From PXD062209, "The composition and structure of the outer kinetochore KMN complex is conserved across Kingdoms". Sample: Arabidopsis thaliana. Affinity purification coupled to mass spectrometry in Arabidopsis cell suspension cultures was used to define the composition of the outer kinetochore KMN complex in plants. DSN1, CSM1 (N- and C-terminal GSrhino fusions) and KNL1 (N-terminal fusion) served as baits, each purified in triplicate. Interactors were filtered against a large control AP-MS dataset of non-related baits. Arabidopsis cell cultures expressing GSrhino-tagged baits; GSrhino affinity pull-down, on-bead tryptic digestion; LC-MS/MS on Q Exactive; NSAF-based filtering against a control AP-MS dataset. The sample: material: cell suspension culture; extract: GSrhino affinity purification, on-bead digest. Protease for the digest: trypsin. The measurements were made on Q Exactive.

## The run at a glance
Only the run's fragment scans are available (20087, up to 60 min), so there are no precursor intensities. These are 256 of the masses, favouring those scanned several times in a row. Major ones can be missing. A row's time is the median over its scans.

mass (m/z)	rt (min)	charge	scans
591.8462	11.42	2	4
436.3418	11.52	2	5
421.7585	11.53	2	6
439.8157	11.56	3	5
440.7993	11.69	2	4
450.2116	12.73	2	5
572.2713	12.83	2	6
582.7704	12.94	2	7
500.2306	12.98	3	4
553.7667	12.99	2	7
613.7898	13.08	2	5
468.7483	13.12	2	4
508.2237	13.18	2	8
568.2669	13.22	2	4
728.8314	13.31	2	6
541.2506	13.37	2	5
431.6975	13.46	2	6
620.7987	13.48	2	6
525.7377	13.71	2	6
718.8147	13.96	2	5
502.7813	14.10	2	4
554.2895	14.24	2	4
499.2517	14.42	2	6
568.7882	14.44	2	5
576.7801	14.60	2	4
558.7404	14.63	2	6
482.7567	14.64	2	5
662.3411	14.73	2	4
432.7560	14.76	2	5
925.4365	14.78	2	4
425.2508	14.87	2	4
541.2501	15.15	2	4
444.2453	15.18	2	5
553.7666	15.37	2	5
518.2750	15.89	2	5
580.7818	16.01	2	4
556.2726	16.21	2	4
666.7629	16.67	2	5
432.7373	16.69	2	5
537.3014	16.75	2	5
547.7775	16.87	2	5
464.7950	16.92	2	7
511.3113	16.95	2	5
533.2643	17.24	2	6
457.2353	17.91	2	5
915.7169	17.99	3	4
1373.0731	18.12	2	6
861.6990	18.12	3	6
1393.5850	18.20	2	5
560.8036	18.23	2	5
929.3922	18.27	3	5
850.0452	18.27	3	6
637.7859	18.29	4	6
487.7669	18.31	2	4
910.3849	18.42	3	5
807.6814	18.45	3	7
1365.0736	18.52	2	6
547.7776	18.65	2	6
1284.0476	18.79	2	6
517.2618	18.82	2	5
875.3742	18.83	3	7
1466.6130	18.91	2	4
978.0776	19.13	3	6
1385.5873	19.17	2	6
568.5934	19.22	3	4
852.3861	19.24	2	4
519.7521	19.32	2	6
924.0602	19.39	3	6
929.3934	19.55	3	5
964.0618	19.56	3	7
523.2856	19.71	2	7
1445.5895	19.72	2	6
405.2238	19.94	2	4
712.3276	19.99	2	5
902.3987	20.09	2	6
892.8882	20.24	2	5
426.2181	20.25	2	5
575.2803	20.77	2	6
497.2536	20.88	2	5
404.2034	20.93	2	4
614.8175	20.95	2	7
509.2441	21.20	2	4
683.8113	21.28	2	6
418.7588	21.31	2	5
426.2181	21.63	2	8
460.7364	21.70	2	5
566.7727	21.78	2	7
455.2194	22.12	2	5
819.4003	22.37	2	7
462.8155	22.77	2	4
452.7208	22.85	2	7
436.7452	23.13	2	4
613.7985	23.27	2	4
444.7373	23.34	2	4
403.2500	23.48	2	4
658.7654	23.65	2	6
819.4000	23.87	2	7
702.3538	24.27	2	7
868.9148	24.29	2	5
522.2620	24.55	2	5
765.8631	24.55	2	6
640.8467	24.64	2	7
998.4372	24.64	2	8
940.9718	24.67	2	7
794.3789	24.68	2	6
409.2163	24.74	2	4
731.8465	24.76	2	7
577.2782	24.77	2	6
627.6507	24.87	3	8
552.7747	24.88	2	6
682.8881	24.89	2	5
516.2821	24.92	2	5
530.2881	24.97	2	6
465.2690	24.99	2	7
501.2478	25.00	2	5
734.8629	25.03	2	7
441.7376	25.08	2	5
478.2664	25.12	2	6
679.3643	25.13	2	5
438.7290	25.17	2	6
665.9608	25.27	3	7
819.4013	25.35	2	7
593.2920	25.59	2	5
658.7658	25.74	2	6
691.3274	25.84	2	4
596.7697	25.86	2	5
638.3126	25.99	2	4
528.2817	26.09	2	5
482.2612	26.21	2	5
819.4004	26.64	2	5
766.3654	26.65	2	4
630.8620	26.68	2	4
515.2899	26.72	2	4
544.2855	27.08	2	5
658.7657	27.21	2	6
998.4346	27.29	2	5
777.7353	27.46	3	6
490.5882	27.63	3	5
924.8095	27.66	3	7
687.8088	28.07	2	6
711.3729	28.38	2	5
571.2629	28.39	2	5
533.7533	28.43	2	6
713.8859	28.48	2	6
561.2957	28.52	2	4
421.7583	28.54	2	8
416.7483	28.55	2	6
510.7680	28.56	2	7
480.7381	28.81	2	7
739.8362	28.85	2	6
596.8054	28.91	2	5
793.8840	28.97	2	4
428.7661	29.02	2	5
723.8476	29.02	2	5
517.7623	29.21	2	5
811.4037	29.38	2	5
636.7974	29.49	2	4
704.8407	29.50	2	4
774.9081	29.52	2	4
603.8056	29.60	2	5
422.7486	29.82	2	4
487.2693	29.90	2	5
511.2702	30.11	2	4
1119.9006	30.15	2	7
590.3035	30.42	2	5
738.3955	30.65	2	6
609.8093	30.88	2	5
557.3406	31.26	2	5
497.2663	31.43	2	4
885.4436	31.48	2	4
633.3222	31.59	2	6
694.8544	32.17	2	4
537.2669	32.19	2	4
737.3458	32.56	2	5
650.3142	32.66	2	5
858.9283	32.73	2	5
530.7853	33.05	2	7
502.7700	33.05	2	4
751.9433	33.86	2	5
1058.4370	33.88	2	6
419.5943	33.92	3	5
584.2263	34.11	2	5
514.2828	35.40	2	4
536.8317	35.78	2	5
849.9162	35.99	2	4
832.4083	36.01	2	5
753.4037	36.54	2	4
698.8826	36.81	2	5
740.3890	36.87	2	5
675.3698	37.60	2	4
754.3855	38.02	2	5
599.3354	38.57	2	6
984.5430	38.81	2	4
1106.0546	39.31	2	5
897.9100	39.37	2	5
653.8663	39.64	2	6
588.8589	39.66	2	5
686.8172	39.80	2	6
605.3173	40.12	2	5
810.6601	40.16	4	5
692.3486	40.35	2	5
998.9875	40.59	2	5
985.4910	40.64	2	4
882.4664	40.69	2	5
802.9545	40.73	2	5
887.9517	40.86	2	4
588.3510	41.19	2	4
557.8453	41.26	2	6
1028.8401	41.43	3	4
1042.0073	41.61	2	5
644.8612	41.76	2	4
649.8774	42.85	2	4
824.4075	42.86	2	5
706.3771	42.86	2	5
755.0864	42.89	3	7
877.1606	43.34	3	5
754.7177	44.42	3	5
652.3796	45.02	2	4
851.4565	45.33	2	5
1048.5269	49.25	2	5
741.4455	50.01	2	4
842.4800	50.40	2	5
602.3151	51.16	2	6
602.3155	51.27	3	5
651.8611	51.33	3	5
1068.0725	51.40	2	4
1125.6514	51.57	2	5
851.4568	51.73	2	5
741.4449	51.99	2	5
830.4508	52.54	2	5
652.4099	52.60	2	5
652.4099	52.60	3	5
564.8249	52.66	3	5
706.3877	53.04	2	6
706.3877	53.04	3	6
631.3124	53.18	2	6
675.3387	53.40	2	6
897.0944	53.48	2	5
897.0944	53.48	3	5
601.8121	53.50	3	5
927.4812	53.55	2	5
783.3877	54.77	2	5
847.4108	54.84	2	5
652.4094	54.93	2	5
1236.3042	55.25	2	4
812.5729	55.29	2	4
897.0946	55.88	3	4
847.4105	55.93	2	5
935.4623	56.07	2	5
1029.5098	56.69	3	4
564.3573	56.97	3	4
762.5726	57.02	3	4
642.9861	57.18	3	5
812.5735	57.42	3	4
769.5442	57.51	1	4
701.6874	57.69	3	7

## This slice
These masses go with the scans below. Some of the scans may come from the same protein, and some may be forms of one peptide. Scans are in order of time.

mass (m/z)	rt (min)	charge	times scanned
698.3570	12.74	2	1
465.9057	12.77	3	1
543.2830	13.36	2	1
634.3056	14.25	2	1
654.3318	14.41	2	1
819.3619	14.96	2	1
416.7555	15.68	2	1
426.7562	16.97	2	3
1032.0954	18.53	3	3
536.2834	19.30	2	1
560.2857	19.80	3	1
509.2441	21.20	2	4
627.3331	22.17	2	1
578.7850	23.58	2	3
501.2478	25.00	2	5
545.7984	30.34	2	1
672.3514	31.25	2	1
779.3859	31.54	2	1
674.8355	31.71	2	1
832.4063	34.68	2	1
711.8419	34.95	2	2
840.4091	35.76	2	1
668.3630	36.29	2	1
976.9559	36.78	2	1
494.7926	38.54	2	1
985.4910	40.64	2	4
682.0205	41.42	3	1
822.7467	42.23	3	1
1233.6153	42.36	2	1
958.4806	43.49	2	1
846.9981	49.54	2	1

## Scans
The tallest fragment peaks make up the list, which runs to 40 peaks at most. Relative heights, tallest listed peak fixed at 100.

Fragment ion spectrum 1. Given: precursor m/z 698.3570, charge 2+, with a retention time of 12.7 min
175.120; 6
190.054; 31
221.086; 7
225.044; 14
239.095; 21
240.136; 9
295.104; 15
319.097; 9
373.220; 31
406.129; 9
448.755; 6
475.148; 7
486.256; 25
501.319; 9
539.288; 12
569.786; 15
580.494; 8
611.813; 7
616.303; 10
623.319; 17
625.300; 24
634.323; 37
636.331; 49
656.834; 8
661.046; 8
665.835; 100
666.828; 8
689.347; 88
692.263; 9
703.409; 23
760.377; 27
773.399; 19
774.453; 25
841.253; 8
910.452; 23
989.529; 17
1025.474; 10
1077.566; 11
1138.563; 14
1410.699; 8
Ions assigned:
| m/z | ion |
|---|---|
| 539.29 | y5 |
| 636.33 | y6 |
| 773.40 | y7 |
| 910.45 | y8 |
| 1025.47 | y9 |
| 1138.56 | y10 |
| 569.79 | y10^2+ |
| 486.26 | b4 |
| 623.32 | b5 |
| 760.38 | b6 |
| 625.30 | b11^2+ |
| 240.14 | b2-H2O |
| 616.30 | b11-H2O^2+ |
| 689.35 | precursor-H2O^2+ |
Hits:
  KEIDHHPTSGFK | almost certain
Source protein: Pumilio homolog 23 (APUM23, Q9C552)

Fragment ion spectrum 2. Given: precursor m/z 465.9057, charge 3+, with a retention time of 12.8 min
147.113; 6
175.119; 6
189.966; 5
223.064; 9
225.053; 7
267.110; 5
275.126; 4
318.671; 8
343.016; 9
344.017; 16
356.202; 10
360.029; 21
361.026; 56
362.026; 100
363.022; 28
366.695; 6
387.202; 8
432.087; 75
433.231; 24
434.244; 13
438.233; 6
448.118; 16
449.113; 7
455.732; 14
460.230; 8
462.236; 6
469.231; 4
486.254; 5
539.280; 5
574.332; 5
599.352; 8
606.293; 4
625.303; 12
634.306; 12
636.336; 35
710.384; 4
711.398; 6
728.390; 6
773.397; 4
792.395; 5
The same neutral mass as scan 1, in a different charge state and at about the same time. Shared peaks include that scan's b4, b11^2+, y5, y6 and y7.
Ions assigned:
| m/z | ion |
|---|---|
| 147.11 | y1 |
| 438.23 | y4 |
| 539.28 | y5 |
| 636.34 | y6 |
| 318.67 | y6^2+ |
| 773.40 | y7 |
| 387.20 | y7^2+ |
| 455.73 | y8^2+ |
| 634.31 | y11^2+ |
| 486.25 | b4 |
| 625.30 | b11^2+ |
| 469.23 | b4-NH3 |
| 606.29 | b5-NH3 |
| 460.23 | precursor-NH3^3+ |
Hits:
  KEIDHHPTSGFK | almost certain
Source protein: Pumilio homolog 23 (APUM23, Q9C552)

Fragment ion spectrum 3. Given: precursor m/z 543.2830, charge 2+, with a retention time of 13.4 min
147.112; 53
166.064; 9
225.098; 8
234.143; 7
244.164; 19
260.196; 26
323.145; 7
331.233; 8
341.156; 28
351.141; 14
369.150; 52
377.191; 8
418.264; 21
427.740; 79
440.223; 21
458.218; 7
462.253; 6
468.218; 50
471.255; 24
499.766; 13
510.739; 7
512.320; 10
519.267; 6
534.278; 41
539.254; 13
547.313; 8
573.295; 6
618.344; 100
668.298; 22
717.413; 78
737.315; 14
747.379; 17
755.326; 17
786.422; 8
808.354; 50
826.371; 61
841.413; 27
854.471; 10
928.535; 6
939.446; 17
Ions assigned:
| m/z | ion |
|---|---|
| 147.11 | y1 |
| 260.20 | y2 |
| 331.23 | y3 |
| 418.26 | y4 |
| 547.31 | y5 |
| 618.34 | y6 |
| 717.41 | y7 |
| 854.47 | y8 |
| 427.74 | y8^2+ |
| 471.26 | y9^2+ |
| 499.77 | y10^2+ |
| 369.15 | b4 |
| 468.22 | b5 |
| 539.25 | b6 |
| 668.30 | b7 |
| 755.33 | b8 |
| 826.37 | b9 |
| 939.45 | b10 |
| 462.25 | y9-H2O^2+ |
| 351.14 | b4-H2O |
| 737.32 | b8-H2O |
| 808.35 | b9-H2O |
| 341.16 | a4 |
| 440.22 | a5 |
| 534.28 | precursor-H2O^2+ |
| 225.10 | internal SH |
Hits:
  SGSHVAESALK | almost certain
Source protein: Pumilio homolog 23 (APUM23, Q9C552)

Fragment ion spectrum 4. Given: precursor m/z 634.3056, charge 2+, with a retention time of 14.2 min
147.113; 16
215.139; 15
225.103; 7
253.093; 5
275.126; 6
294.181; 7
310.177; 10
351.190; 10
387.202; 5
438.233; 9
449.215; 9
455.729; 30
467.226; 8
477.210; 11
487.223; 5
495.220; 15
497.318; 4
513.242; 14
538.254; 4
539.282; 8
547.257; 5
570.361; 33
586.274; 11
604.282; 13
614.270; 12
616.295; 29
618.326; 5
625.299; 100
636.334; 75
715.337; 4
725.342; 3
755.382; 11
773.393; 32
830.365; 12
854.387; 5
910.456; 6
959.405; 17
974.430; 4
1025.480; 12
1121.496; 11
Against scan 2, the neutral mass is about 128.10 Da lighter. Shared peaks include that scan's y1, y4, y5, y6, y7, y7^2+ and y8^2+.
Ions assigned:
| m/z | ion |
|---|---|
| 147.11 | y1 |
| 294.18 | y2 |
| 438.23 | y4 |
| 539.28 | y5 |
| 636.33 | y6 |
| 773.39 | y7 |
| 387.20 | y7^2+ |
| 910.46 | y8 |
| 455.73 | y8^2+ |
| 1025.48 | y9 |
| 513.24 | y9^2+ |
| 495.22 | b4 |
| 974.43 | b9 |
| 1121.50 | b10 |
| 618.33 | y6-H2O |
| 755.38 | y7-H2O |
| 477.21 | b4-H2O |
| 614.27 | b5-H2O |
| 215.14 | a2 |
| 467.23 | a4 |
| 625.30 | precursor-H2O^2+ |
| 253.09 | internal DH |
| 275.13 | internal HH |
Hits:
  EIDHHPTSGFK | almost certain
Source protein: Pumilio homolog 23 (APUM23, Q9C552)
Further peaks fit a co-eluting peptide: QRSDLDDEYK, 2+, precursor 634.79. Ions: y2 310.18, b4 487.22, b6 715.34, b7 830.37, b8 959.41

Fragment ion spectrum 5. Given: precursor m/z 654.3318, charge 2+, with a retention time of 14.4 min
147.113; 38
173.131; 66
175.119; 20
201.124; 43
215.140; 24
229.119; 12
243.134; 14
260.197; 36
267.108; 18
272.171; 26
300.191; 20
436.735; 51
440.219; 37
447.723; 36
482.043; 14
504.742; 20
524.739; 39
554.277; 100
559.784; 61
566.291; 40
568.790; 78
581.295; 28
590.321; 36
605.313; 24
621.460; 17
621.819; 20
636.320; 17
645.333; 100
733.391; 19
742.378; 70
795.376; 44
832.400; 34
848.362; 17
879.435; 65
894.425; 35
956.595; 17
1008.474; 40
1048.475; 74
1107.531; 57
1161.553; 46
Ions assigned:
| m/z | ion |
|---|---|
| 147.11 | y1 |
| 260.20 | y2 |
| 605.31 | y5 |
| 742.38 | y6 |
| 879.44 | y7 |
| 440.22 | y7^2+ |
| 1008.47 | y8 |
| 504.74 | y8^2+ |
| 554.28 | y9^2+ |
| 201.12 | b2 |
| 300.19 | b3 |
| 566.29 | b5 |
| 832.40 | b7 |
| 1048.48 | b9 |
| 524.74 | b9^2+ |
| 1161.55 | b10 |
| 173.13 | a2 |
| 645.33 | precursor-H2O^2+ |
| 215.14 | internal EI-CO |
| 229.12 | internal VE |
| 243.13 | internal EI |
| 267.11 | internal EH |
Hits:
  SIVEHHESEIK | almost certain
Source protein: hypothetical protein (AT9943_LOCUS9519, A0A7G2EGF6)

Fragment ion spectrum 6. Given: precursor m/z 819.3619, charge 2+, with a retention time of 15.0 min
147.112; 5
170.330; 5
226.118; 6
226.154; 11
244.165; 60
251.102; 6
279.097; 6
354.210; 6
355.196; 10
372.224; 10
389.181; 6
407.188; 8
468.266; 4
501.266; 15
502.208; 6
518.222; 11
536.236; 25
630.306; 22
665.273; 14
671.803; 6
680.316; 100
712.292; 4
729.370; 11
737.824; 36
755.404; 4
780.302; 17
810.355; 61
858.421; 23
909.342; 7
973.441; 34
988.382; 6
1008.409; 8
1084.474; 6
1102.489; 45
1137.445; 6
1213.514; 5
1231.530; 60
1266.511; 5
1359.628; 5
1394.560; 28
Ions assigned:
| m/z | ion |
|---|---|
| 147.11 | y1 |
| 244.17 | y2 |
| 372.22 | y3 |
| 501.27 | y4 |
| 630.31 | y5 |
| 729.37 | y6 |
| 858.42 | y7 |
| 973.44 | y8 |
| 1102.49 | y9 |
| 1231.53 | y10 |
| 1359.63 | y11 |
| 680.32 | y11^2+ |
| 737.82 | y12^2+ |
| 279.10 | b2 |
| 407.19 | b3 |
| 536.24 | b4 |
| 665.27 | b5 |
| 780.30 | b6 |
| 909.34 | b7 |
| 1008.41 | b8 |
| 1137.45 | b9 |
| 1266.51 | b10 |
| 1394.56 | b11 |
| 226.15 | y2-H2O |
| 354.21 | y3-H2O |
| 355.20 | y3-NH3 |
| 1084.47 | y9-H2O |
| 1213.51 | y10-H2O |
| 671.80 | y11-NH3^2+ |
| 389.18 | b3-H2O |
| 518.22 | b4-H2O |
| 251.10 | a2 |
| 810.36 | precursor-H2O^2+ |
| 226.12 | internal QP |
Hits:
  YDKEEDEVEEQPK | almost certain
Source protein: At3g57000 (F24I3.80, Q9M1J8)

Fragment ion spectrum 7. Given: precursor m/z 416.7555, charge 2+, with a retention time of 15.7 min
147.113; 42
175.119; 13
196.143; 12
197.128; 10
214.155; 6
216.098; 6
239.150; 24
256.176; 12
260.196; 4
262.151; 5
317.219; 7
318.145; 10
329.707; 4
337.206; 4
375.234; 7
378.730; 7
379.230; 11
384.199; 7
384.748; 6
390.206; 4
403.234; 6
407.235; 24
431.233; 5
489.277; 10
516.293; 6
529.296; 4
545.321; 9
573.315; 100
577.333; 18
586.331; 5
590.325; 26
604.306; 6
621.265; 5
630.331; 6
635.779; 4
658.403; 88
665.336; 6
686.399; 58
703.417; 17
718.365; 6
Ions assigned:
| m/z | ion |
|---|---|
| 147.11 | y1 |
| 260.20 | y2 |
| 317.22 | y3 |
| 577.33 | y5 |
| 256.18 | b2 |
| 516.29 | b4 |
| 573.32 | b5 |
| 686.40 | b6 |
| 239.15 | b2-NH3 |
| 545.32 | a5 |
| 658.40 | a6 |
| 318.15 | internal PYG |
Hits:
  VRPYGIK | highly likely
Source protein: At3g57000 (F24I3.80, Q9M1J8)

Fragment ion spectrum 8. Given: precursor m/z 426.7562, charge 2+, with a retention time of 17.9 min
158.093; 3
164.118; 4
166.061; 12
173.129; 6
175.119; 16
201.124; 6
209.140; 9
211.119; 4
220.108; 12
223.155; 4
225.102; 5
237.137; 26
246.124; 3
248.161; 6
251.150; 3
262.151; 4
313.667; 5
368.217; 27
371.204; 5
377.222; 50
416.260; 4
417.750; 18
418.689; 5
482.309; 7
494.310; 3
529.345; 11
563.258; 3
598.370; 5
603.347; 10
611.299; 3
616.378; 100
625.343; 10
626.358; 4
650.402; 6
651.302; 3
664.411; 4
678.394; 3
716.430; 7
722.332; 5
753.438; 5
Ions assigned:
| m/z | ion |
|---|---|
| 175.12 | y1 |
| 416.26 | y3 |
| 529.35 | y4 |
| 616.38 | y5 |
| 753.44 | y6 |
| 377.22 | y6^2+ |
| 237.14 | b2 |
| 678.39 | b6 |
| 158.09 | y1-NH3 |
| 598.37 | y5-H2O |
| 368.22 | y6-H2O^2+ |
| 209.14 | a2 |
| 650.40 | a6 |
| 417.75 | precursor-H2O^2+ |
| 173.13 | internal SL-CO |
| 201.12 | internal SL |
Hits:
  VHSLQLR | almost certain
Source protein: LUC7 related protein (UNE6, A0A1I9LRM4)

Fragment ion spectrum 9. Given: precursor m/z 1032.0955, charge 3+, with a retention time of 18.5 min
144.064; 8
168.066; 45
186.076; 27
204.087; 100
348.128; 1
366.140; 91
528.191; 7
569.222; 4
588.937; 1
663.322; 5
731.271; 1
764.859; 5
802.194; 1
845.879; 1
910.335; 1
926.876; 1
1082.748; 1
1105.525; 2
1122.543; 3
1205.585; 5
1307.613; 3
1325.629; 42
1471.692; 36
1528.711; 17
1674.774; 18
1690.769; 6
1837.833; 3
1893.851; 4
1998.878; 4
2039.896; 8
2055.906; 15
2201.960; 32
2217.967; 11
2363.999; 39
Ions assigned: no ion series assigned
Hits: no peptide assigned

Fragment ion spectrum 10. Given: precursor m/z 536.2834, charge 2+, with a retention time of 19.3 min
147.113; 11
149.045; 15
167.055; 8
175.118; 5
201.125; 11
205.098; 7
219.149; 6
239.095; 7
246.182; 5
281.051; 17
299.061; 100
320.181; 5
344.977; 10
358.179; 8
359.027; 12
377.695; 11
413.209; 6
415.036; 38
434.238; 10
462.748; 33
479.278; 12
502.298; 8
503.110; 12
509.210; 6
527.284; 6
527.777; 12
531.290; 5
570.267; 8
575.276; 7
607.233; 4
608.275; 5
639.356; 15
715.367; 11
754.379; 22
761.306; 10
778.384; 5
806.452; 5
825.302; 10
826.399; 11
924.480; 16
Ions assigned:
| m/z | ion |
|---|---|
| 147.11 | y1 |
| 246.18 | y2 |
| 502.30 | y4 |
| 639.36 | y5 |
| 320.18 | y5^2+ |
| 754.38 | y6 |
| 377.70 | y6^2+ |
| 434.24 | y7^2+ |
| 924.48 | y8 |
| 462.75 | y8^2+ |
| 205.10 | b2 |
| 570.27 | b5 |
| 509.21 | internal DHQQ |
Hits:
  FGIDHQQVK | almost certain
Source protein: AT-hook motif nuclear-localized protein 13 (AHL13, Q940I0)

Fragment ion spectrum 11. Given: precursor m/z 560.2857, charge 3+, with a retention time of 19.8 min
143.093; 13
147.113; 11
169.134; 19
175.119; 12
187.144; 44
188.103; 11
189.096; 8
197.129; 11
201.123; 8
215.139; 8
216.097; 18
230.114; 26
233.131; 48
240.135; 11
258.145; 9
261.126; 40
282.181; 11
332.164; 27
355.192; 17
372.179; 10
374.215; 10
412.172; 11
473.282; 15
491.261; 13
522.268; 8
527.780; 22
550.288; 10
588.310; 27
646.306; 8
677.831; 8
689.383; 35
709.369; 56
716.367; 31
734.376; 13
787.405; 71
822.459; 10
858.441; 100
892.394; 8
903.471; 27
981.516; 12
Ions assigned:
| m/z | ion |
|---|---|
| 175.12 | y1 |
| 709.37 | y6 |
| 355.19 | y6^2+ |
| 822.46 | y7 |
| 677.83 | y11^2+ |
| 734.38 | y12^2+ |
| 522.27 | y13^3+ |
Hits:
  NPIEEHHLPVNSHR | highly likely
Source protein: At3g57000 (F24I3.80, Q9M1J8)

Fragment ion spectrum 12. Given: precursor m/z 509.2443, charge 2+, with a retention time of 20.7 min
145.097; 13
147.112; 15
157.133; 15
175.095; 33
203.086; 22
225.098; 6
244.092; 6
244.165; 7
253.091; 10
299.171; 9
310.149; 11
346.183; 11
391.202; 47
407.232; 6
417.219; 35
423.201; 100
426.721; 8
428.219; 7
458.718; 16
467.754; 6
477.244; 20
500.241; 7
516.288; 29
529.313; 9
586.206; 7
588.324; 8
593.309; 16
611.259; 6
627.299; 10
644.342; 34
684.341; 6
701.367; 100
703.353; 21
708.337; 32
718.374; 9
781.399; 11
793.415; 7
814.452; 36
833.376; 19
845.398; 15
Ions assigned:
| m/z | ion |
|---|---|
| 147.11 | y1 |
| 407.23 | y3 |
| 593.31 | y4 |
| 708.34 | y5 |
| 845.40 | y6 |
| 423.20 | y6^2+ |
| 458.72 | y7^2+ |
| 310.15 | b3 |
| 611.26 | b5 |
| 529.31 | y4-CH4SO |
| 644.34 | y5-CH4SO |
| 781.40 | y6-CH4SO |
| 391.20 | y6-CH4SO^2+ |
| 426.72 | y7-CH4SO^2+ |
| 145.10 | a2 |
| 477.24 | precursor-CH4SO^2+ |
| 500.24 | precursor-H2O^2+ |
| 586.21 | internal HDWM(+15.99) |
Hits:
  TAHDWM(+15.99)IK | almost certain
Source protein: Style cell-cycle inhibitor 1 (SCI1, Q8GWY0)

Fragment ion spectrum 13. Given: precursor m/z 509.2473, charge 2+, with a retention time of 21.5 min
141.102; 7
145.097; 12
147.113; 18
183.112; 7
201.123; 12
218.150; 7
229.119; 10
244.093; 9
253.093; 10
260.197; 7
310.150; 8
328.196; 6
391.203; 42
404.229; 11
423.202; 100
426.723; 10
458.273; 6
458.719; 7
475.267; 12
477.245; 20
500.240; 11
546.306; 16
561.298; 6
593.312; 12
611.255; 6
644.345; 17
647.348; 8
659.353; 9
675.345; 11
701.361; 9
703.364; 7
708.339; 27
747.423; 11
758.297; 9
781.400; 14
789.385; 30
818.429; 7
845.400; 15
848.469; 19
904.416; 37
The same precursor as scan 12. Recurring here: scan 12's b3, b5, y1, y4, y5, y6, y6^2+ and y7^2+.
Ions assigned:
| m/z | ion |
|---|---|
| 147.11 | y1 |
| 260.20 | y2 |
| 593.31 | y4 |
| 708.34 | y5 |
| 845.40 | y6 |
| 423.20 | y6^2+ |
| 458.72 | y7^2+ |
| 310.15 | b3 |
| 611.26 | b5 |
| 758.30 | b6 |
| 644.35 | y5-CH4SO |
| 781.40 | y6-CH4SO |
| 391.20 | y6-CH4SO^2+ |
| 426.72 | y7-CH4SO^2+ |
| 145.10 | a2 |
| 477.25 | precursor-CH4SO^2+ |
| 500.24 | precursor-H2O^2+ |
Hits:
  TAHDWM(+15.99)IK | highly likely
Source protein: Style cell-cycle inhibitor 1 (SCI1, Q8GWY0)
Further peaks fit a co-eluting peptide: LDNEAAWAK, 2+, precursor 509.25. Ions: y2 218.15, b2 229.12, y3 404.23, y4 475.27, y5 546.31, y6 675.35, y7 789.39, y8 904.42

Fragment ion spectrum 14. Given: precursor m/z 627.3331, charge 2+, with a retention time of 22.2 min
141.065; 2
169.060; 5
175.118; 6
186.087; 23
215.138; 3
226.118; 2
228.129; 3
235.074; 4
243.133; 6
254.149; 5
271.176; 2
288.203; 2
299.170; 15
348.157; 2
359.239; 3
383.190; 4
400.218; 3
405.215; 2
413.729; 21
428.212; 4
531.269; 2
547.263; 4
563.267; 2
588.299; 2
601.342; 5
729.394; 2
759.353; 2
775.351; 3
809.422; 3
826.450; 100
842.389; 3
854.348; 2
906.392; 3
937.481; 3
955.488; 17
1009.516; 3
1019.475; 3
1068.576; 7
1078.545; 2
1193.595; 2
Ions assigned:
| m/z | ion |
|---|---|
| 175.12 | y1 |
| 288.20 | y2 |
| 359.24 | y3 |
| 601.34 | y5 |
| 729.39 | y6 |
| 826.45 | y7 |
| 413.73 | y7^2+ |
| 955.49 | y8 |
| 1068.58 | y9 |
| 186.09 | b2 |
| 299.17 | b3 |
| 428.21 | b4 |
| 809.42 | y7-NH3 |
| 405.22 | y7-NH3^2+ |
| 937.48 | y8-H2O |
| 169.06 | b2-NH3 |
| 271.18 | a3 |
| 400.22 | a4 |
| 215.14 | internal LE-CO |
| 226.12 | internal PQ |
| 243.13 | internal LE |
Hits:
  ANLEPQNQALR | almost certain
Source protein: Flowering time control protein FPA (FPA, Q8LPQ9)

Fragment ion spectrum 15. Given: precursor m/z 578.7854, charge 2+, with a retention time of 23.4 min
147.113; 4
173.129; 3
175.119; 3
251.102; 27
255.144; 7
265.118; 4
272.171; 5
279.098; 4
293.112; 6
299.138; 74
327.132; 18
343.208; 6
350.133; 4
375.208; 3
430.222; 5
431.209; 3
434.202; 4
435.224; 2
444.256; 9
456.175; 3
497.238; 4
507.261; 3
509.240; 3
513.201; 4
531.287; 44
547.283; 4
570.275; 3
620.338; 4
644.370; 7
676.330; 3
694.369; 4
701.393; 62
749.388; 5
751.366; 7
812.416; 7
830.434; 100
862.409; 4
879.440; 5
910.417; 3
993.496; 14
Ions assigned:
| m/z | ion |
|---|---|
| 175.12 | y1 |
| 272.17 | y2 |
| 343.21 | y3 |
| 444.26 | y4 |
| 531.29 | y5 |
| 644.37 | y6 |
| 701.39 | y7 |
| 830.43 | y8 |
| 993.50 | y9 |
| 327.13 | b2 |
| 456.18 | b3 |
| 513.20 | b4 |
| 255.14 | y2-NH3 |
| 812.42 | y8-H2O |
| 299.14 | a2 |
| 570.28 | precursor-NH3^2+ |
| 265.12 | internal YE-CO |
| 293.11 | internal YE |
| 350.13 | internal YEG |
Hits:
  YYEGISTAPR | almost certain
Source protein: Style cell-cycle inhibitor 1 (SCI1, Q8GWY0)

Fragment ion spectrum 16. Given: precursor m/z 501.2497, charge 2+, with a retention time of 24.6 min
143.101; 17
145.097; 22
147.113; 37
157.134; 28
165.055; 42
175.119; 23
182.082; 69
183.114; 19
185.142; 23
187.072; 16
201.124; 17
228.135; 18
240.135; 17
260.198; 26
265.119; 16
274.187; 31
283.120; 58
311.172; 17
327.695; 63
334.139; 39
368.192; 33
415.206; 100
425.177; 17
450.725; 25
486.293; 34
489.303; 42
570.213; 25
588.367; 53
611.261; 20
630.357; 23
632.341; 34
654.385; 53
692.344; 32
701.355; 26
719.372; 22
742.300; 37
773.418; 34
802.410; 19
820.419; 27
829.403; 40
Relative to scan 12, the neutral mass is about 15.99 Da lighter. Shared peaks include scan 12's b5 and y1. Moved by the same mass, divided by the ion's charge: that scan's y5 to 692.34, y6 to 829.40, y6^2+ to 415.21, y7^2+ to 450.73.
Ions assigned:
| m/z | ion |
|---|---|
| 147.11 | y1 |
| 260.20 | y2 |
| 692.34 | y5 |
| 829.40 | y6 |
| 415.21 | y6^2+ |
| 450.73 | y7^2+ |
| 425.18 | b4 |
| 611.26 | b5 |
| 742.30 | b6 |
| 145.10 | a2 |
| 570.21 | internal HDWM |
Hits:
  TAHDWMIK | almost certain
Source protein: Style cell-cycle inhibitor 1 (SCI1, Q8GWY0)

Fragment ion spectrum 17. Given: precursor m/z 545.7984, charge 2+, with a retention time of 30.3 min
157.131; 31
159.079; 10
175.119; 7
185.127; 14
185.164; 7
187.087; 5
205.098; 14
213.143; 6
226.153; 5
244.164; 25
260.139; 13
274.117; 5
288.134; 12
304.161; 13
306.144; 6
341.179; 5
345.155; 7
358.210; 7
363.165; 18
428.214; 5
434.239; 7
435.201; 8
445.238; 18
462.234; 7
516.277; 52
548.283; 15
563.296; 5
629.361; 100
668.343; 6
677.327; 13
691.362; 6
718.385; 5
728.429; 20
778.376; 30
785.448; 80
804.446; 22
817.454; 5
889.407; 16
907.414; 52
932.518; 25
Ions assigned: no ion series assigned
Hits: unknown

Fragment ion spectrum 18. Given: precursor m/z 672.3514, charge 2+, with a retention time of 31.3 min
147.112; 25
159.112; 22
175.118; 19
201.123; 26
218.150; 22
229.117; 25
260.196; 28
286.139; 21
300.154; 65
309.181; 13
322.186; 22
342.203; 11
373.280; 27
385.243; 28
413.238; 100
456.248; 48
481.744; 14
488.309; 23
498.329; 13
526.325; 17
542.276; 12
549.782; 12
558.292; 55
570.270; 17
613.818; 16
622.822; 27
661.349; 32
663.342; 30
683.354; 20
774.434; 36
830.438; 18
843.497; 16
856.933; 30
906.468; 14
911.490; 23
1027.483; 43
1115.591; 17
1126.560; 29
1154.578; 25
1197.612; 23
Ions assigned:
| m/z | ion |
|---|---|
| 147.11 | y1 |
| 218.15 | y2 |
| 661.35 | y6 |
| 774.43 | y7 |
| 911.49 | y8 |
| 456.25 | y8^2+ |
| 1115.59 | y10 |
| 558.29 | y10^2+ |
| 622.82 | y11^2+ |
| 229.12 | b2 |
| 286.14 | b3 |
| 570.27 | b5 |
| 683.35 | b6 |
| 1027.48 | b9 |
| 1126.56 | b10 |
| 1197.61 | b11 |
| 549.78 | y10-NH3^2+ |
| 613.82 | y11-H2O^2+ |
| 201.12 | a2 |
| 663.34 | precursor-H2O^2+ |
Hits:
  VEGFHIETNVAK | almost certain
Source protein: Pumilio homolog 23 (APUM23, Q9C552)

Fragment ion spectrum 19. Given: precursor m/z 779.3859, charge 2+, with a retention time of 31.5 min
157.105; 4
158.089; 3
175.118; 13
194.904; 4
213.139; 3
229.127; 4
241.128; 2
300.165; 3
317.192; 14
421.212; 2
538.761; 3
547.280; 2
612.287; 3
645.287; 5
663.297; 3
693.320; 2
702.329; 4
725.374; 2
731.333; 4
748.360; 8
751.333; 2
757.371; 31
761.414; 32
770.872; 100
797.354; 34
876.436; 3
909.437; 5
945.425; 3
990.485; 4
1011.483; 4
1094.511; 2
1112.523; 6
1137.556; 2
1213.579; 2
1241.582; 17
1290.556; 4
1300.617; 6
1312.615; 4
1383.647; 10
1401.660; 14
Ions assigned:
| m/z | ion |
|---|---|
| 175.12 | y1 |
| 317.19 | y3 |
| 547.28 | y5 |
| 761.41 | y7 |
| 876.44 | y8 |
| 990.49 | y9 |
| 1137.56 | y10 |
| 1300.62 | y11 |
| 1401.66 | y12 |
| 421.21 | b3 |
| 797.35 | b6 |
| 1011.48 | b8 |
| 1112.52 | b9 |
| 1241.58 | b10 |
| 1312.62 | b11 |
| 1383.65 | b12 |
| 158.09 | y1-NH3 |
| 229.13 | y2-NH3 |
| 300.17 | y3-NH3 |
| 241.13 | b2-NH3 |
| 1094.51 | b9-H2O |
| 612.29 | b10-H2O^2+ |
| 1213.58 | a10 |
| 770.87 | precursor-NH3^2+ |
Hits:
  RTYFNDLTTEAAR | almost certain
Source protein: Style cell-cycle inhibitor 1 (SCI1, Q8GWY0)

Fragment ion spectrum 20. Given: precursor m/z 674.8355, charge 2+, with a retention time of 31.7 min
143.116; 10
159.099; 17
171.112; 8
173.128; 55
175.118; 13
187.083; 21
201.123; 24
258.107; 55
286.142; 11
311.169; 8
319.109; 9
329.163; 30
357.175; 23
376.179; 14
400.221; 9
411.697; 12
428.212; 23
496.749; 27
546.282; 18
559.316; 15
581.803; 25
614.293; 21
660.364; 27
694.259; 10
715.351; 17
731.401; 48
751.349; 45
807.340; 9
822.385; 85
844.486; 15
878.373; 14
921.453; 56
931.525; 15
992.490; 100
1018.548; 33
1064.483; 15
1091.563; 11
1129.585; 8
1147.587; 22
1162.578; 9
Ions assigned:
| m/z | ion |
|---|---|
| 175.12 | y1 |
| 614.29 | y4 |
| 751.35 | y5 |
| 822.39 | y6 |
| 411.70 | y6^2+ |
| 921.45 | y7 |
| 992.49 | y8 |
| 496.75 | y8^2+ |
| 1091.56 | y9 |
| 546.28 | y9^2+ |
| 581.80 | y10^2+ |
| 258.11 | b3 |
| 357.18 | b4 |
| 428.21 | b5 |
| 143.12 | internal AV-CO |
| 171.11 | internal AV |
Hits:
  ADAVAVAHFYER | almost certain
Source protein: Pentatricopeptide repeat-containing protein At3g48250, chloroplastic (At3g48250, Q9STK5)

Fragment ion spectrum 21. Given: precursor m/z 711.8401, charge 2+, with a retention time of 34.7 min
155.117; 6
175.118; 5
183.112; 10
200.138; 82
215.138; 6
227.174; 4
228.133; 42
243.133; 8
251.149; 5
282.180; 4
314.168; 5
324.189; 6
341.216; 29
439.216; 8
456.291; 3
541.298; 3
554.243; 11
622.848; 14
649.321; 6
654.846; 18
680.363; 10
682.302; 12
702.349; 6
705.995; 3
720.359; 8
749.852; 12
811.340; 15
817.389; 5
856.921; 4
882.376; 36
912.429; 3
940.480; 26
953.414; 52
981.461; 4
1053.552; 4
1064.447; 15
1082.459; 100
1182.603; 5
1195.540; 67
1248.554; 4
Ions assigned:
| m/z | ion |
|---|---|
| 439.22 | y3 |
| 554.24 | y4 |
| 682.30 | y5 |
| 811.34 | y6 |
| 882.38 | y7 |
| 953.41 | y8 |
| 1082.46 | y9 |
| 1195.54 | y10 |
| 228.13 | b2 |
| 341.22 | b3 |
| 541.30 | b5 |
| 1064.45 | y9-H2O |
| 324.19 | b3-NH3 |
| 200.14 | a2 |
| 215.14 | internal IE-CO |
| 227.17 | internal LI |
| 243.13 | internal IE |
| 314.17 | internal IEA |
Hits:
  NLIEAAEQDYEK | almost certain
Source protein: Chaperonin 60 subunit beta 3, chloroplastic (CPN60B3, C0Z361)

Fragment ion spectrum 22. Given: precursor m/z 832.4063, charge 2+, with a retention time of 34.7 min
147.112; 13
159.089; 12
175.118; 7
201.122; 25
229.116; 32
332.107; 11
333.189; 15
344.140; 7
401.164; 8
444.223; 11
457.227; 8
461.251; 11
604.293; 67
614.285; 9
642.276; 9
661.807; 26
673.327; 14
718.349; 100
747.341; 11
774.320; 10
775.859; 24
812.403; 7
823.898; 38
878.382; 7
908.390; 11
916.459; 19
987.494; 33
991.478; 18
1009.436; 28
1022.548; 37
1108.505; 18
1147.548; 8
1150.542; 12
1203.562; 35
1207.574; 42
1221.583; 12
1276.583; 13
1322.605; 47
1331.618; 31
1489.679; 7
Ions assigned:
| m/z | ion |
|---|---|
| 147.11 | y1 |
| 333.19 | y2 |
| 461.25 | y3 |
| 673.33 | y5 |
| 916.46 | y7 |
| 987.49 | y8 |
| 1207.57 | y10 |
| 604.29 | y10^2+ |
| 1322.61 | y11 |
| 661.81 | y11^2+ |
| 718.35 | y12^2+ |
| 775.86 | y13^2+ |
| 229.12 | b2 |
| 457.23 | b4 |
| 991.48 | b9 |
| 1203.56 | b11 |
| 1331.62 | b12 |
| 444.22 | y3-NH3 |
| 812.40 | y6-NH3 |
| 201.12 | a2 |
| 823.90 | precursor-NH3^2+ |
| 401.16 | internal DIDG |
| 159.09 | imm W |
Hits:
  LDIDGYASRPDQWK | almost certain
Source protein: Pumilio homolog 23 (APUM23, Q9C552)

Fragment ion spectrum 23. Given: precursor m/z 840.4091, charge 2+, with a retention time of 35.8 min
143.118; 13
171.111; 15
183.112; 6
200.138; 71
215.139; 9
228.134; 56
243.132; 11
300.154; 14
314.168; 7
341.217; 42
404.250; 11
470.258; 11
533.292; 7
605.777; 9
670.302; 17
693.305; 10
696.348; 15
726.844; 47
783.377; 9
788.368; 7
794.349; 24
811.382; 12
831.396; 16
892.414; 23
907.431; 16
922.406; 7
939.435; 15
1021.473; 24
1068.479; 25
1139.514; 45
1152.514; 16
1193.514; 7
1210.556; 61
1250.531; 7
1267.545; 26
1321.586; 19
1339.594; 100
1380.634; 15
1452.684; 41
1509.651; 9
Compared with scan 21, this peptide measures about 257.14 Da heavier. Shared peaks include scan 21's b2 and b3. Moved by the same mass: that scan's y3 to 696.35 (y5 here), y4 to 811.38 (y6 here), y5 to 939.44 (y7 here), y6 to 1068.48 (y8 here), y7 to 1139.51 (y9 here).
Ions assigned:
| m/z | ion |
|---|---|
| 404.25 | y3 |
| 533.29 | y4 |
| 696.35 | y5 |
| 811.38 | y6 |
| 939.44 | y7 |
| 1068.48 | y8 |
| 1139.51 | y9 |
| 1210.56 | y10 |
| 605.78 | y10^2+ |
| 1339.59 | y11 |
| 670.30 | y11^2+ |
| 1452.68 | y12 |
| 726.84 | y12^2+ |
| 783.38 | y13^2+ |
| 228.13 | b2 |
| 341.22 | b3 |
| 470.26 | b4 |
| 794.35 | y6-NH3 |
| 922.41 | y7-NH3 |
| 1193.51 | y10-NH3 |
| 1321.59 | y11-H2O |
| 200.14 | a2 |
| 831.40 | precursor-H2O^2+ |
| 215.14 | internal IE-CO |
| 243.13 | internal IE |
| 314.17 | internal IEA |
Hits:
  NLIEAAEQDYEKEK | almost certain
Source protein: Chaperonin 60 subunit beta 3, chloroplastic (CPN60B3, C0Z361)

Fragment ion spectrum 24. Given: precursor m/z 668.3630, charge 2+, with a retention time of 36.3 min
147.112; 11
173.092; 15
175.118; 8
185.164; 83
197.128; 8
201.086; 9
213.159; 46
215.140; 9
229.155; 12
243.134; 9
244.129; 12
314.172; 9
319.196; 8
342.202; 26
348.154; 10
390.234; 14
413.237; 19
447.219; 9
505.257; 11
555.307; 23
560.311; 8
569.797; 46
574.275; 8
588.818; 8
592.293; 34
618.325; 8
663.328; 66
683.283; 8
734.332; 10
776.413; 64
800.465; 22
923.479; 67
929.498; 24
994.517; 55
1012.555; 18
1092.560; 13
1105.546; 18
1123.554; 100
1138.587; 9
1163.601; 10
Ions assigned:
| m/z | ion |
|---|---|
| 147.11 | y1 |
| 319.20 | y3 |
| 390.23 | y4 |
| 505.26 | y5 |
| 592.29 | y6 |
| 663.33 | y7 |
| 776.41 | y8 |
| 923.48 | y9 |
| 994.52 | y10 |
| 1123.55 | y11 |
| 213.16 | b2 |
| 342.20 | b3 |
| 413.24 | b4 |
| 560.31 | b5 |
| 574.28 | y6-H2O |
| 1105.55 | y11-H2O |
| 185.16 | a2 |
| 173.09 | internal AT |
| 201.09 | internal EA |
| 215.14 | internal IE-CO |
| 243.13 | internal IE |
| 244.13 | internal AAT |
| 314.17 | internal IEA |
| 348.15 | internal EAF |
Hits:
  VIEAFLASDAATK | almost certain
Source protein: Pumilio homolog 23 (APUM23, Q9C552)

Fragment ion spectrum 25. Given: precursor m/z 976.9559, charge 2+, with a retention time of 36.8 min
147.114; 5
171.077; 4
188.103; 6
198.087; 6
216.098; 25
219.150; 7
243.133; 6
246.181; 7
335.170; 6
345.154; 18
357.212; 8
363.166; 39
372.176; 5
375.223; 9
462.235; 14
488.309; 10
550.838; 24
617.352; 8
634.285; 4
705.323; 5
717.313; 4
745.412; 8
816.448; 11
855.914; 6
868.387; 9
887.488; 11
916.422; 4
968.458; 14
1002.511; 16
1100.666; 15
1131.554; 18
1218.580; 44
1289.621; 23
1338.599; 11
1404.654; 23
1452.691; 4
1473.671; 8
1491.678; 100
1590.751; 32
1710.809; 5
Ions assigned:
| m/z | ion |
|---|---|
| 147.11 | y1 |
| 246.18 | y2 |
| 375.22 | y3 |
| 488.31 | y4 |
| 617.35 | y5 |
| 745.41 | y6 |
| 816.45 | y7 |
| 887.49 | y8 |
| 1002.51 | y9 |
| 1131.55 | y10 |
| 1218.58 | y11 |
| 1289.62 | y12 |
| 1404.65 | y13 |
| 1491.68 | y14 |
| 1590.75 | y15 |
| 216.10 | b2 |
| 363.17 | b3 |
| 462.24 | b4 |
| 357.21 | y3-H2O |
| 1473.67 | y14-H2O |
| 198.09 | b2-H2O |
| 345.15 | b3-H2O |
| 717.31 | b7-H2O |
| 188.10 | a2 |
| 335.17 | a3 |
| 243.13 | internal EI |
| 372.18 | internal EIE |
Hits:
  NTFVSDASEDAAQEIEVK | almost certain
Source protein: Pumilio homolog 23 (APUM23, Q9C552)

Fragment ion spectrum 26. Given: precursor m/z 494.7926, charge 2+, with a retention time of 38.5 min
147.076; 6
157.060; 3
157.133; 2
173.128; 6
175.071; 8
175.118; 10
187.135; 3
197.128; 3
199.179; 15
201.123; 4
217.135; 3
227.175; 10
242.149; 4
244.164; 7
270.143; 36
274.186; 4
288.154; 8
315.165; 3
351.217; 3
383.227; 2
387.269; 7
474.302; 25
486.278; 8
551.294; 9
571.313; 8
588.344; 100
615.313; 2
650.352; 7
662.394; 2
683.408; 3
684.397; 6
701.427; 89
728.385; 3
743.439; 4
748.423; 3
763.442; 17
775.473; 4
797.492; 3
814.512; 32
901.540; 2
Ions assigned:
| m/z | ion |
|---|---|
| 175.12 | y1 |
| 274.19 | y2 |
| 387.27 | y3 |
| 474.30 | y4 |
| 588.34 | y5 |
| 701.43 | y6 |
| 351.22 | y6^2+ |
| 814.51 | y7 |
| 901.54 | y8 |
| 175.07 | b2 |
| 288.15 | b3 |
| 571.31 | y5-NH3 |
| 684.40 | y6-NH3 |
| 157.06 | b2-H2O |
| 270.14 | b3-H2O |
| 383.23 | b4-H2O |
| 147.08 | a2 |
| 486.28 | precursor-NH3^2+ |
| 173.13 | internal SL-CO |
| 199.18 | internal LL-CO |
| 201.12 | internal SL |
| 227.18 | internal LL |
| 315.17 | internal LNS |
Hits:
  SSLLNSLVR | almost certain
Source protein: hypothetical protein (AN1_LOCUS21945, A0A654G0L5)

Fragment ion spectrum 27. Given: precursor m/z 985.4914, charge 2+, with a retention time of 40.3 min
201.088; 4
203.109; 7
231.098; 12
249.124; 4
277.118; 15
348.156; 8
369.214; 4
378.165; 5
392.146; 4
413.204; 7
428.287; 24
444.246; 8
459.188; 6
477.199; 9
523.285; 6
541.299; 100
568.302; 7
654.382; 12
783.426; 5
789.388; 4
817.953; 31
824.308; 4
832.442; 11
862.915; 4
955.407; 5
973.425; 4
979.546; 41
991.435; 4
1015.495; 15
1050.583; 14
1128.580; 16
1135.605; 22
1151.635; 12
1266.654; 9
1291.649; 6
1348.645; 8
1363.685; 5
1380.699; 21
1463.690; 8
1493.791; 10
Ions assigned:
| m/z | ion |
|---|---|
| 444.25 | y4 |
| 541.30 | y5 |
| 654.38 | y6 |
| 783.43 | y7 |
| 979.55 | y9 |
| 1050.58 | y10 |
| 1151.64 | y11 |
| 1266.65 | y12 |
| 1380.70 | y13 |
| 1493.79 | y14 |
| 201.09 | b2 |
| 348.16 | b3 |
| 477.20 | b4 |
| 991.44 | b9 |
| 523.29 | y5-H2O |
| 1363.69 | y13-NH3 |
| 459.19 | b4-H2O |
| 973.43 | b9-H2O |
| 249.12 | internal FE-CO |
| 277.12 | internal FE |
| 369.21 | internal TAPV |
Hits:
  EAFELNDTAPVELPPAEK | almost certain
Source protein: Probable mediator of RNA polymerase II transcription subunit 19b (MED19B, Q6NQD9)

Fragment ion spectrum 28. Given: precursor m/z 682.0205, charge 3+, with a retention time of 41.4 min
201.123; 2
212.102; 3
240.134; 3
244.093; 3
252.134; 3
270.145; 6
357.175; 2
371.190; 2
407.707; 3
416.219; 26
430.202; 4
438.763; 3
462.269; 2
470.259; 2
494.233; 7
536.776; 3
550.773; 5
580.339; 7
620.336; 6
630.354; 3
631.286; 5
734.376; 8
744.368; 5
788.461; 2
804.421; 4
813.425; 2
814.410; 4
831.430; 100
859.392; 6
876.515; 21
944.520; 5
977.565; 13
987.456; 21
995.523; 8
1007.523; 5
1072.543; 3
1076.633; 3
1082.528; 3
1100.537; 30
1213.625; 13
Ions assigned:
| m/z | ion |
|---|---|
| 462.27 | y4 |
| 620.34 | y6 |
| 734.38 | y7 |
| 831.43 | y8 |
| 416.22 | y8^2+ |
| 944.52 | y9 |
| 631.29 | b6 |
| 744.37 | b7 |
| 859.39 | b8 |
| 430.20 | b8^2+ |
| 987.46 | b9 |
| 494.23 | b9^2+ |
| 1100.54 | b10 |
| 550.77 | b10^2+ |
| 1213.63 | b11 |
| 813.43 | y8-H2O |
| 814.41 | y8-NH3 |
| 407.71 | y8-NH3^2+ |
| 1082.53 | b10-H2O |
| 1072.54 | a10 |
| 201.12 | internal SL |
| 212.10 | internal PN |
| 244.09 | internal DQ |
| 357.18 | internal QLD |
| 470.26 | internal LDQL |
Hits:
  KGEGMQLDQLIPNASLSSR | almost certain
Source protein: Probable mediator of RNA polymerase II transcription subunit 19b (MED19B, Q6NQD9)

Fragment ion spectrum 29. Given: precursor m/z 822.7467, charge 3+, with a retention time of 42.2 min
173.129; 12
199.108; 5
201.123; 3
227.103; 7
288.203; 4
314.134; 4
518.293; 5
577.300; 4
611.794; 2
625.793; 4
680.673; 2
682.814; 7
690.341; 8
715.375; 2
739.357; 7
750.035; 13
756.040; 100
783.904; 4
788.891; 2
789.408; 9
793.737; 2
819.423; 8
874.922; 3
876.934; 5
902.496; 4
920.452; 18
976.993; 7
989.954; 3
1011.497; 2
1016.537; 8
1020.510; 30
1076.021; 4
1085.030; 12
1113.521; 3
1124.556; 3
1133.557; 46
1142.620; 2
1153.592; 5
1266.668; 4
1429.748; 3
Ions assigned:
| m/z | ion |
|---|---|
| 288.20 | y2 |
| 518.29 | y4 |
| 690.34 | y6 |
| 789.41 | y7 |
| 902.50 | y8 |
| 1016.54 | y9 |
| 1153.59 | y10 |
| 577.30 | y10^2+ |
| 1266.67 | y11 |
| 1429.75 | y12 |
| 715.38 | y12^2+ |
| 783.90 | y13^2+ |
| 819.42 | y14^2+ |
| 876.93 | y15^2+ |
| 920.45 | y16^2+ |
| 976.99 | y17^2+ |
| 1020.51 | y18^2+ |
| 1085.03 | y19^2+ |
| 1133.56 | y20^2+ |
| 756.04 | y20^3+ |
| 793.74 | y21^3+ |
| 201.12 | b2 |
| 1011.50 | y18-H2O^2+ |
| 1076.02 | y19-H2O^2+ |
| 1124.56 | y20-H2O^2+ |
| 173.13 | a2 |
| 199.11 | internal PE-CO |
| 227.10 | internal PE |
| 314.13 | internal PES |
Hits:
  SLPESLSDAHYLHNLVGDTEIR | almost certain
Source protein: Probable mediator of RNA polymerase II transcription subunit 19b (MED19B, Q6NQD9)

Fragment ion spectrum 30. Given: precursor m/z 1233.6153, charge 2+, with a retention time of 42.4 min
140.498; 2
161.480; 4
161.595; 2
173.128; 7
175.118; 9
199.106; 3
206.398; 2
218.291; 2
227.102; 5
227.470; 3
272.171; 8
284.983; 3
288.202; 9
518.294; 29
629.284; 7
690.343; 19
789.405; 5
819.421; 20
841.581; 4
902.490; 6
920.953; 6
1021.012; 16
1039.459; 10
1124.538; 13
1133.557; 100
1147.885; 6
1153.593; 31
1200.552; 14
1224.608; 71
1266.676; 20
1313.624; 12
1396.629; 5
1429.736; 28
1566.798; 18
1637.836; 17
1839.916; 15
The same neutral mass as scan 29, at another charge and at about the same time. The peaks in common include scan 29's y6, y7, y8, y10, y11, y12, y14^2+ and y20^2+.
Ions assigned:
| m/z | ion |
|---|---|
| 175.12 | y1 |
| 288.20 | y2 |
| 518.29 | y4 |
| 690.34 | y6 |
| 789.41 | y7 |
| 902.49 | y8 |
| 1153.59 | y10 |
| 1266.68 | y11 |
| 1429.74 | y12 |
| 1566.80 | y13 |
| 1637.84 | y14 |
| 819.42 | y14^2+ |
| 1133.56 | y20^2+ |
| 1200.55 | b11 |
| 1313.62 | b12 |
| 173.13 | a2 |
| 1224.61 | precursor-H2O^2+ |
| 199.11 | internal PE-CO |
| 227.10 | internal PE |
Hits:
  SLPESLSDAHYLHNLVGDTEIR | almost certain
Source protein: Probable mediator of RNA polymerase II transcription subunit 19b (MED19B, Q6NQD9)

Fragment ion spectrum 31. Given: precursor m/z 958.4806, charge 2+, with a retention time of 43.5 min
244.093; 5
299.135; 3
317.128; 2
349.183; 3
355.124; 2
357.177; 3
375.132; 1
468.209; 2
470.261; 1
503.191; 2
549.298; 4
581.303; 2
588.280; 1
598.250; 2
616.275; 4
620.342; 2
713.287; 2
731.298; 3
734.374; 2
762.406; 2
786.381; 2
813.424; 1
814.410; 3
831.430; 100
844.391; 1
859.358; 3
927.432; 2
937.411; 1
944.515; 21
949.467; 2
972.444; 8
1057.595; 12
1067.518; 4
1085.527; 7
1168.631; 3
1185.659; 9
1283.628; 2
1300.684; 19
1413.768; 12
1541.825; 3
Against scan 28, this peptide measures about 128.09 Da lighter. Shared peaks include that scan's y7, y8 and y9. Shifted by that mass: scan 28's b6 to 503.19 (b5 here), b7 to 616.28 (b6 here), b8 to 731.30 (b7 here), b9 to 859.36 (b8 here), b10 to 972.44 (b9 here).
Ions assigned:
| m/z | ion |
|---|---|
| 349.18 | y3 |
| 549.30 | y5 |
| 734.37 | y7 |
| 831.43 | y8 |
| 944.52 | y9 |
| 1057.60 | y10 |
| 1185.66 | y11 |
| 1300.68 | y12 |
| 1413.77 | y13 |
| 1541.83 | y14 |
| 244.09 | b3 |
| 375.13 | b4 |
| 503.19 | b5 |
| 616.28 | b6 |
| 731.30 | b7 |
| 859.36 | b8 |
| 972.44 | b9 |
| 1085.53 | b10 |
| 813.42 | y8-H2O |
| 814.41 | y8-NH3 |
| 1168.63 | y11-NH3 |
| 762.41 | y14-H2O^2+ |
| 713.29 | b7-H2O |
| 1067.52 | b10-H2O |
| 588.28 | a6 |
| 949.47 | precursor-H2O^2+ |
| 317.13 | internal GMQ |
| 357.18 | internal QLD |
| 470.26 | internal LDQL |
Hits:
  GEGMQLDQLIPNASLSSR | almost certain
Source protein: Probable mediator of RNA polymerase II transcription subunit 19b (MED19B, Q6NQD9)

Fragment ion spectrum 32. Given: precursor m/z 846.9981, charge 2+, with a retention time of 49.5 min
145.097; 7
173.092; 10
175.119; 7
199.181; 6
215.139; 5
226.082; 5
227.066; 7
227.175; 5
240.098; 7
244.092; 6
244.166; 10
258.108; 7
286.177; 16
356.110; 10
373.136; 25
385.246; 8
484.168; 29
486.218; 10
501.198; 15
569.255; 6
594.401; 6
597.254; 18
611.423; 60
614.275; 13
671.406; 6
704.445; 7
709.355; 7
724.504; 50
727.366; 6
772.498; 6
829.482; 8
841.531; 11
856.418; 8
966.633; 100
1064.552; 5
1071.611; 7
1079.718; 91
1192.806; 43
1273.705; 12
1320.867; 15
Ions assigned:
| m/z | ion |
|---|---|
| 175.12 | y1 |
| 611.42 | y5 |
| 724.50 | y6 |
| 966.63 | y8 |
| 1079.72 | y9 |
| 1192.81 | y10 |
| 1320.87 | y11 |
| 244.09 | b2 |
| 373.14 | b3 |
| 501.20 | b4 |
| 614.28 | b5 |
| 727.37 | b6 |
| 856.42 | b7 |
| 594.40 | y5-NH3 |
| 226.08 | b2-H2O |
| 227.07 | b2-NH3 |
| 356.11 | b3-NH3 |
| 484.17 | b4-NH3 |
| 597.25 | b5-NH3 |
| 709.36 | b6-H2O |
| 1064.55 | b9-H2O |
| 199.18 | internal LL-CO |
| 227.18 | internal LL |
| 240.10 | internal EQ-H2O |
| 258.11 | internal EQ |
| 486.22 | internal DEQL |
Hits:
  QDEQLLEIIPLILR | almost certain
Source protein: Pumilio homolog 23 (APUM23, Q9C552)

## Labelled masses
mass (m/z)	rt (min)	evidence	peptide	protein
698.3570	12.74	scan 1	KEIDHHPTSGFK	APUM23
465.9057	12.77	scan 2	KEIDHHPTSGFK	APUM23
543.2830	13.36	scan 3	SGSHVAESALK	APUM23
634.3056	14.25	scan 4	EIDHHPTSGFK	APUM23
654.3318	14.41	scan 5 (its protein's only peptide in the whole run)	SIVEHHESEIK	hypothetical protein (A0A7G2EGF6) (rests on one peptide)
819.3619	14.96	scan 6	YDKEEDEVEEQPK	F24I3.80
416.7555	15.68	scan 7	VRPYGIK	F24I3.80
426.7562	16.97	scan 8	VHSLQLR	UNE6
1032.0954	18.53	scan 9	unassigned	-
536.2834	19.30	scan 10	FGIDHQQVK	AHL13
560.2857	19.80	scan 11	NPIEEHHLPVNSHR	F24I3.80
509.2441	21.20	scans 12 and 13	TAHDWM(+15.99)IK	SCI1
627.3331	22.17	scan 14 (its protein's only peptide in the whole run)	ANLEPQNQALR	FPA (rests on one peptide)
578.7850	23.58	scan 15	YYEGISTAPR	SCI1
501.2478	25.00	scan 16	TAHDWMIK	SCI1
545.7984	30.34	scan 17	unassigned	-
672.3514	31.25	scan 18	VEGFHIETNVAK	APUM23
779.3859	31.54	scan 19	RTYFNDLTTEAAR	SCI1
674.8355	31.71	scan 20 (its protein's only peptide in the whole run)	ADAVAVAHFYER	At3g48250 (rests on one peptide)
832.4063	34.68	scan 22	LDIDGYASRPDQWK	APUM23
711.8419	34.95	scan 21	NLIEAAEQDYEK	CPN60B3
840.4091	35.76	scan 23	NLIEAAEQDYEKEK	CPN60B3
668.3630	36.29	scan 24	VIEAFLASDAATK	APUM23
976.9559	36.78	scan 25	NTFVSDASEDAAQEIEVK	APUM23
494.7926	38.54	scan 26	SSLLNSLVR	hypothetical protein (A0A654G0L5)
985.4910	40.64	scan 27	EAFELNDTAPVELPPAEK	MED19B
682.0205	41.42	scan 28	KGEGMQLDQLIPNASLSSR	MED19B
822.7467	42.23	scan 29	SLPESLSDAHYLHNLVGDTEIR	MED19B
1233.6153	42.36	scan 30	SLPESLSDAHYLHNLVGDTEIR	MED19B
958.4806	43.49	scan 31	GEGMQLDQLIPNASLSSR	MED19B
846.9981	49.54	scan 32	QDEQLLEIIPLILR	APUM23

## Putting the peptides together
- Scans 1, 2, 3, 4, 18, 22, 24, 25 and 32: 8 peptides of Pumilio homolog 23 (APUM23, Q9C552). These scans cover residues 172-182, 316-329, 337-348, 544-556, 621-634, 661-678 and 682-693 of its 753 residues.
- Scans 6, 7 and 11: 3 peptides of At3g57000 (F24I3.80, Q9M1J8). These scans cover residues 2-8, 19-31 and 210-223 of its 298 residues.
- Scans 12, 13, 15, 16 and 19: 3 peptides of Style cell-cycle inhibitor 1 (SCI1, Q8GWY0). These scans cover residues 109-121 and 140-157 of its 159 residues.
- Scans 21 and 23: 2 peptides of Chaperonin 60 subunit beta 3, chloroplastic (CPN60B3, C0Z361). These scans cover residues 401-414 of its 597 residues.
- Scans 27, 28, 29, 30 and 31: 4 peptides of Probable mediator of RNA polymerase II transcription subunit 19b (MED19B, Q6NQD9). These scans cover residues 37-77 and 93-110 of its 207 residues.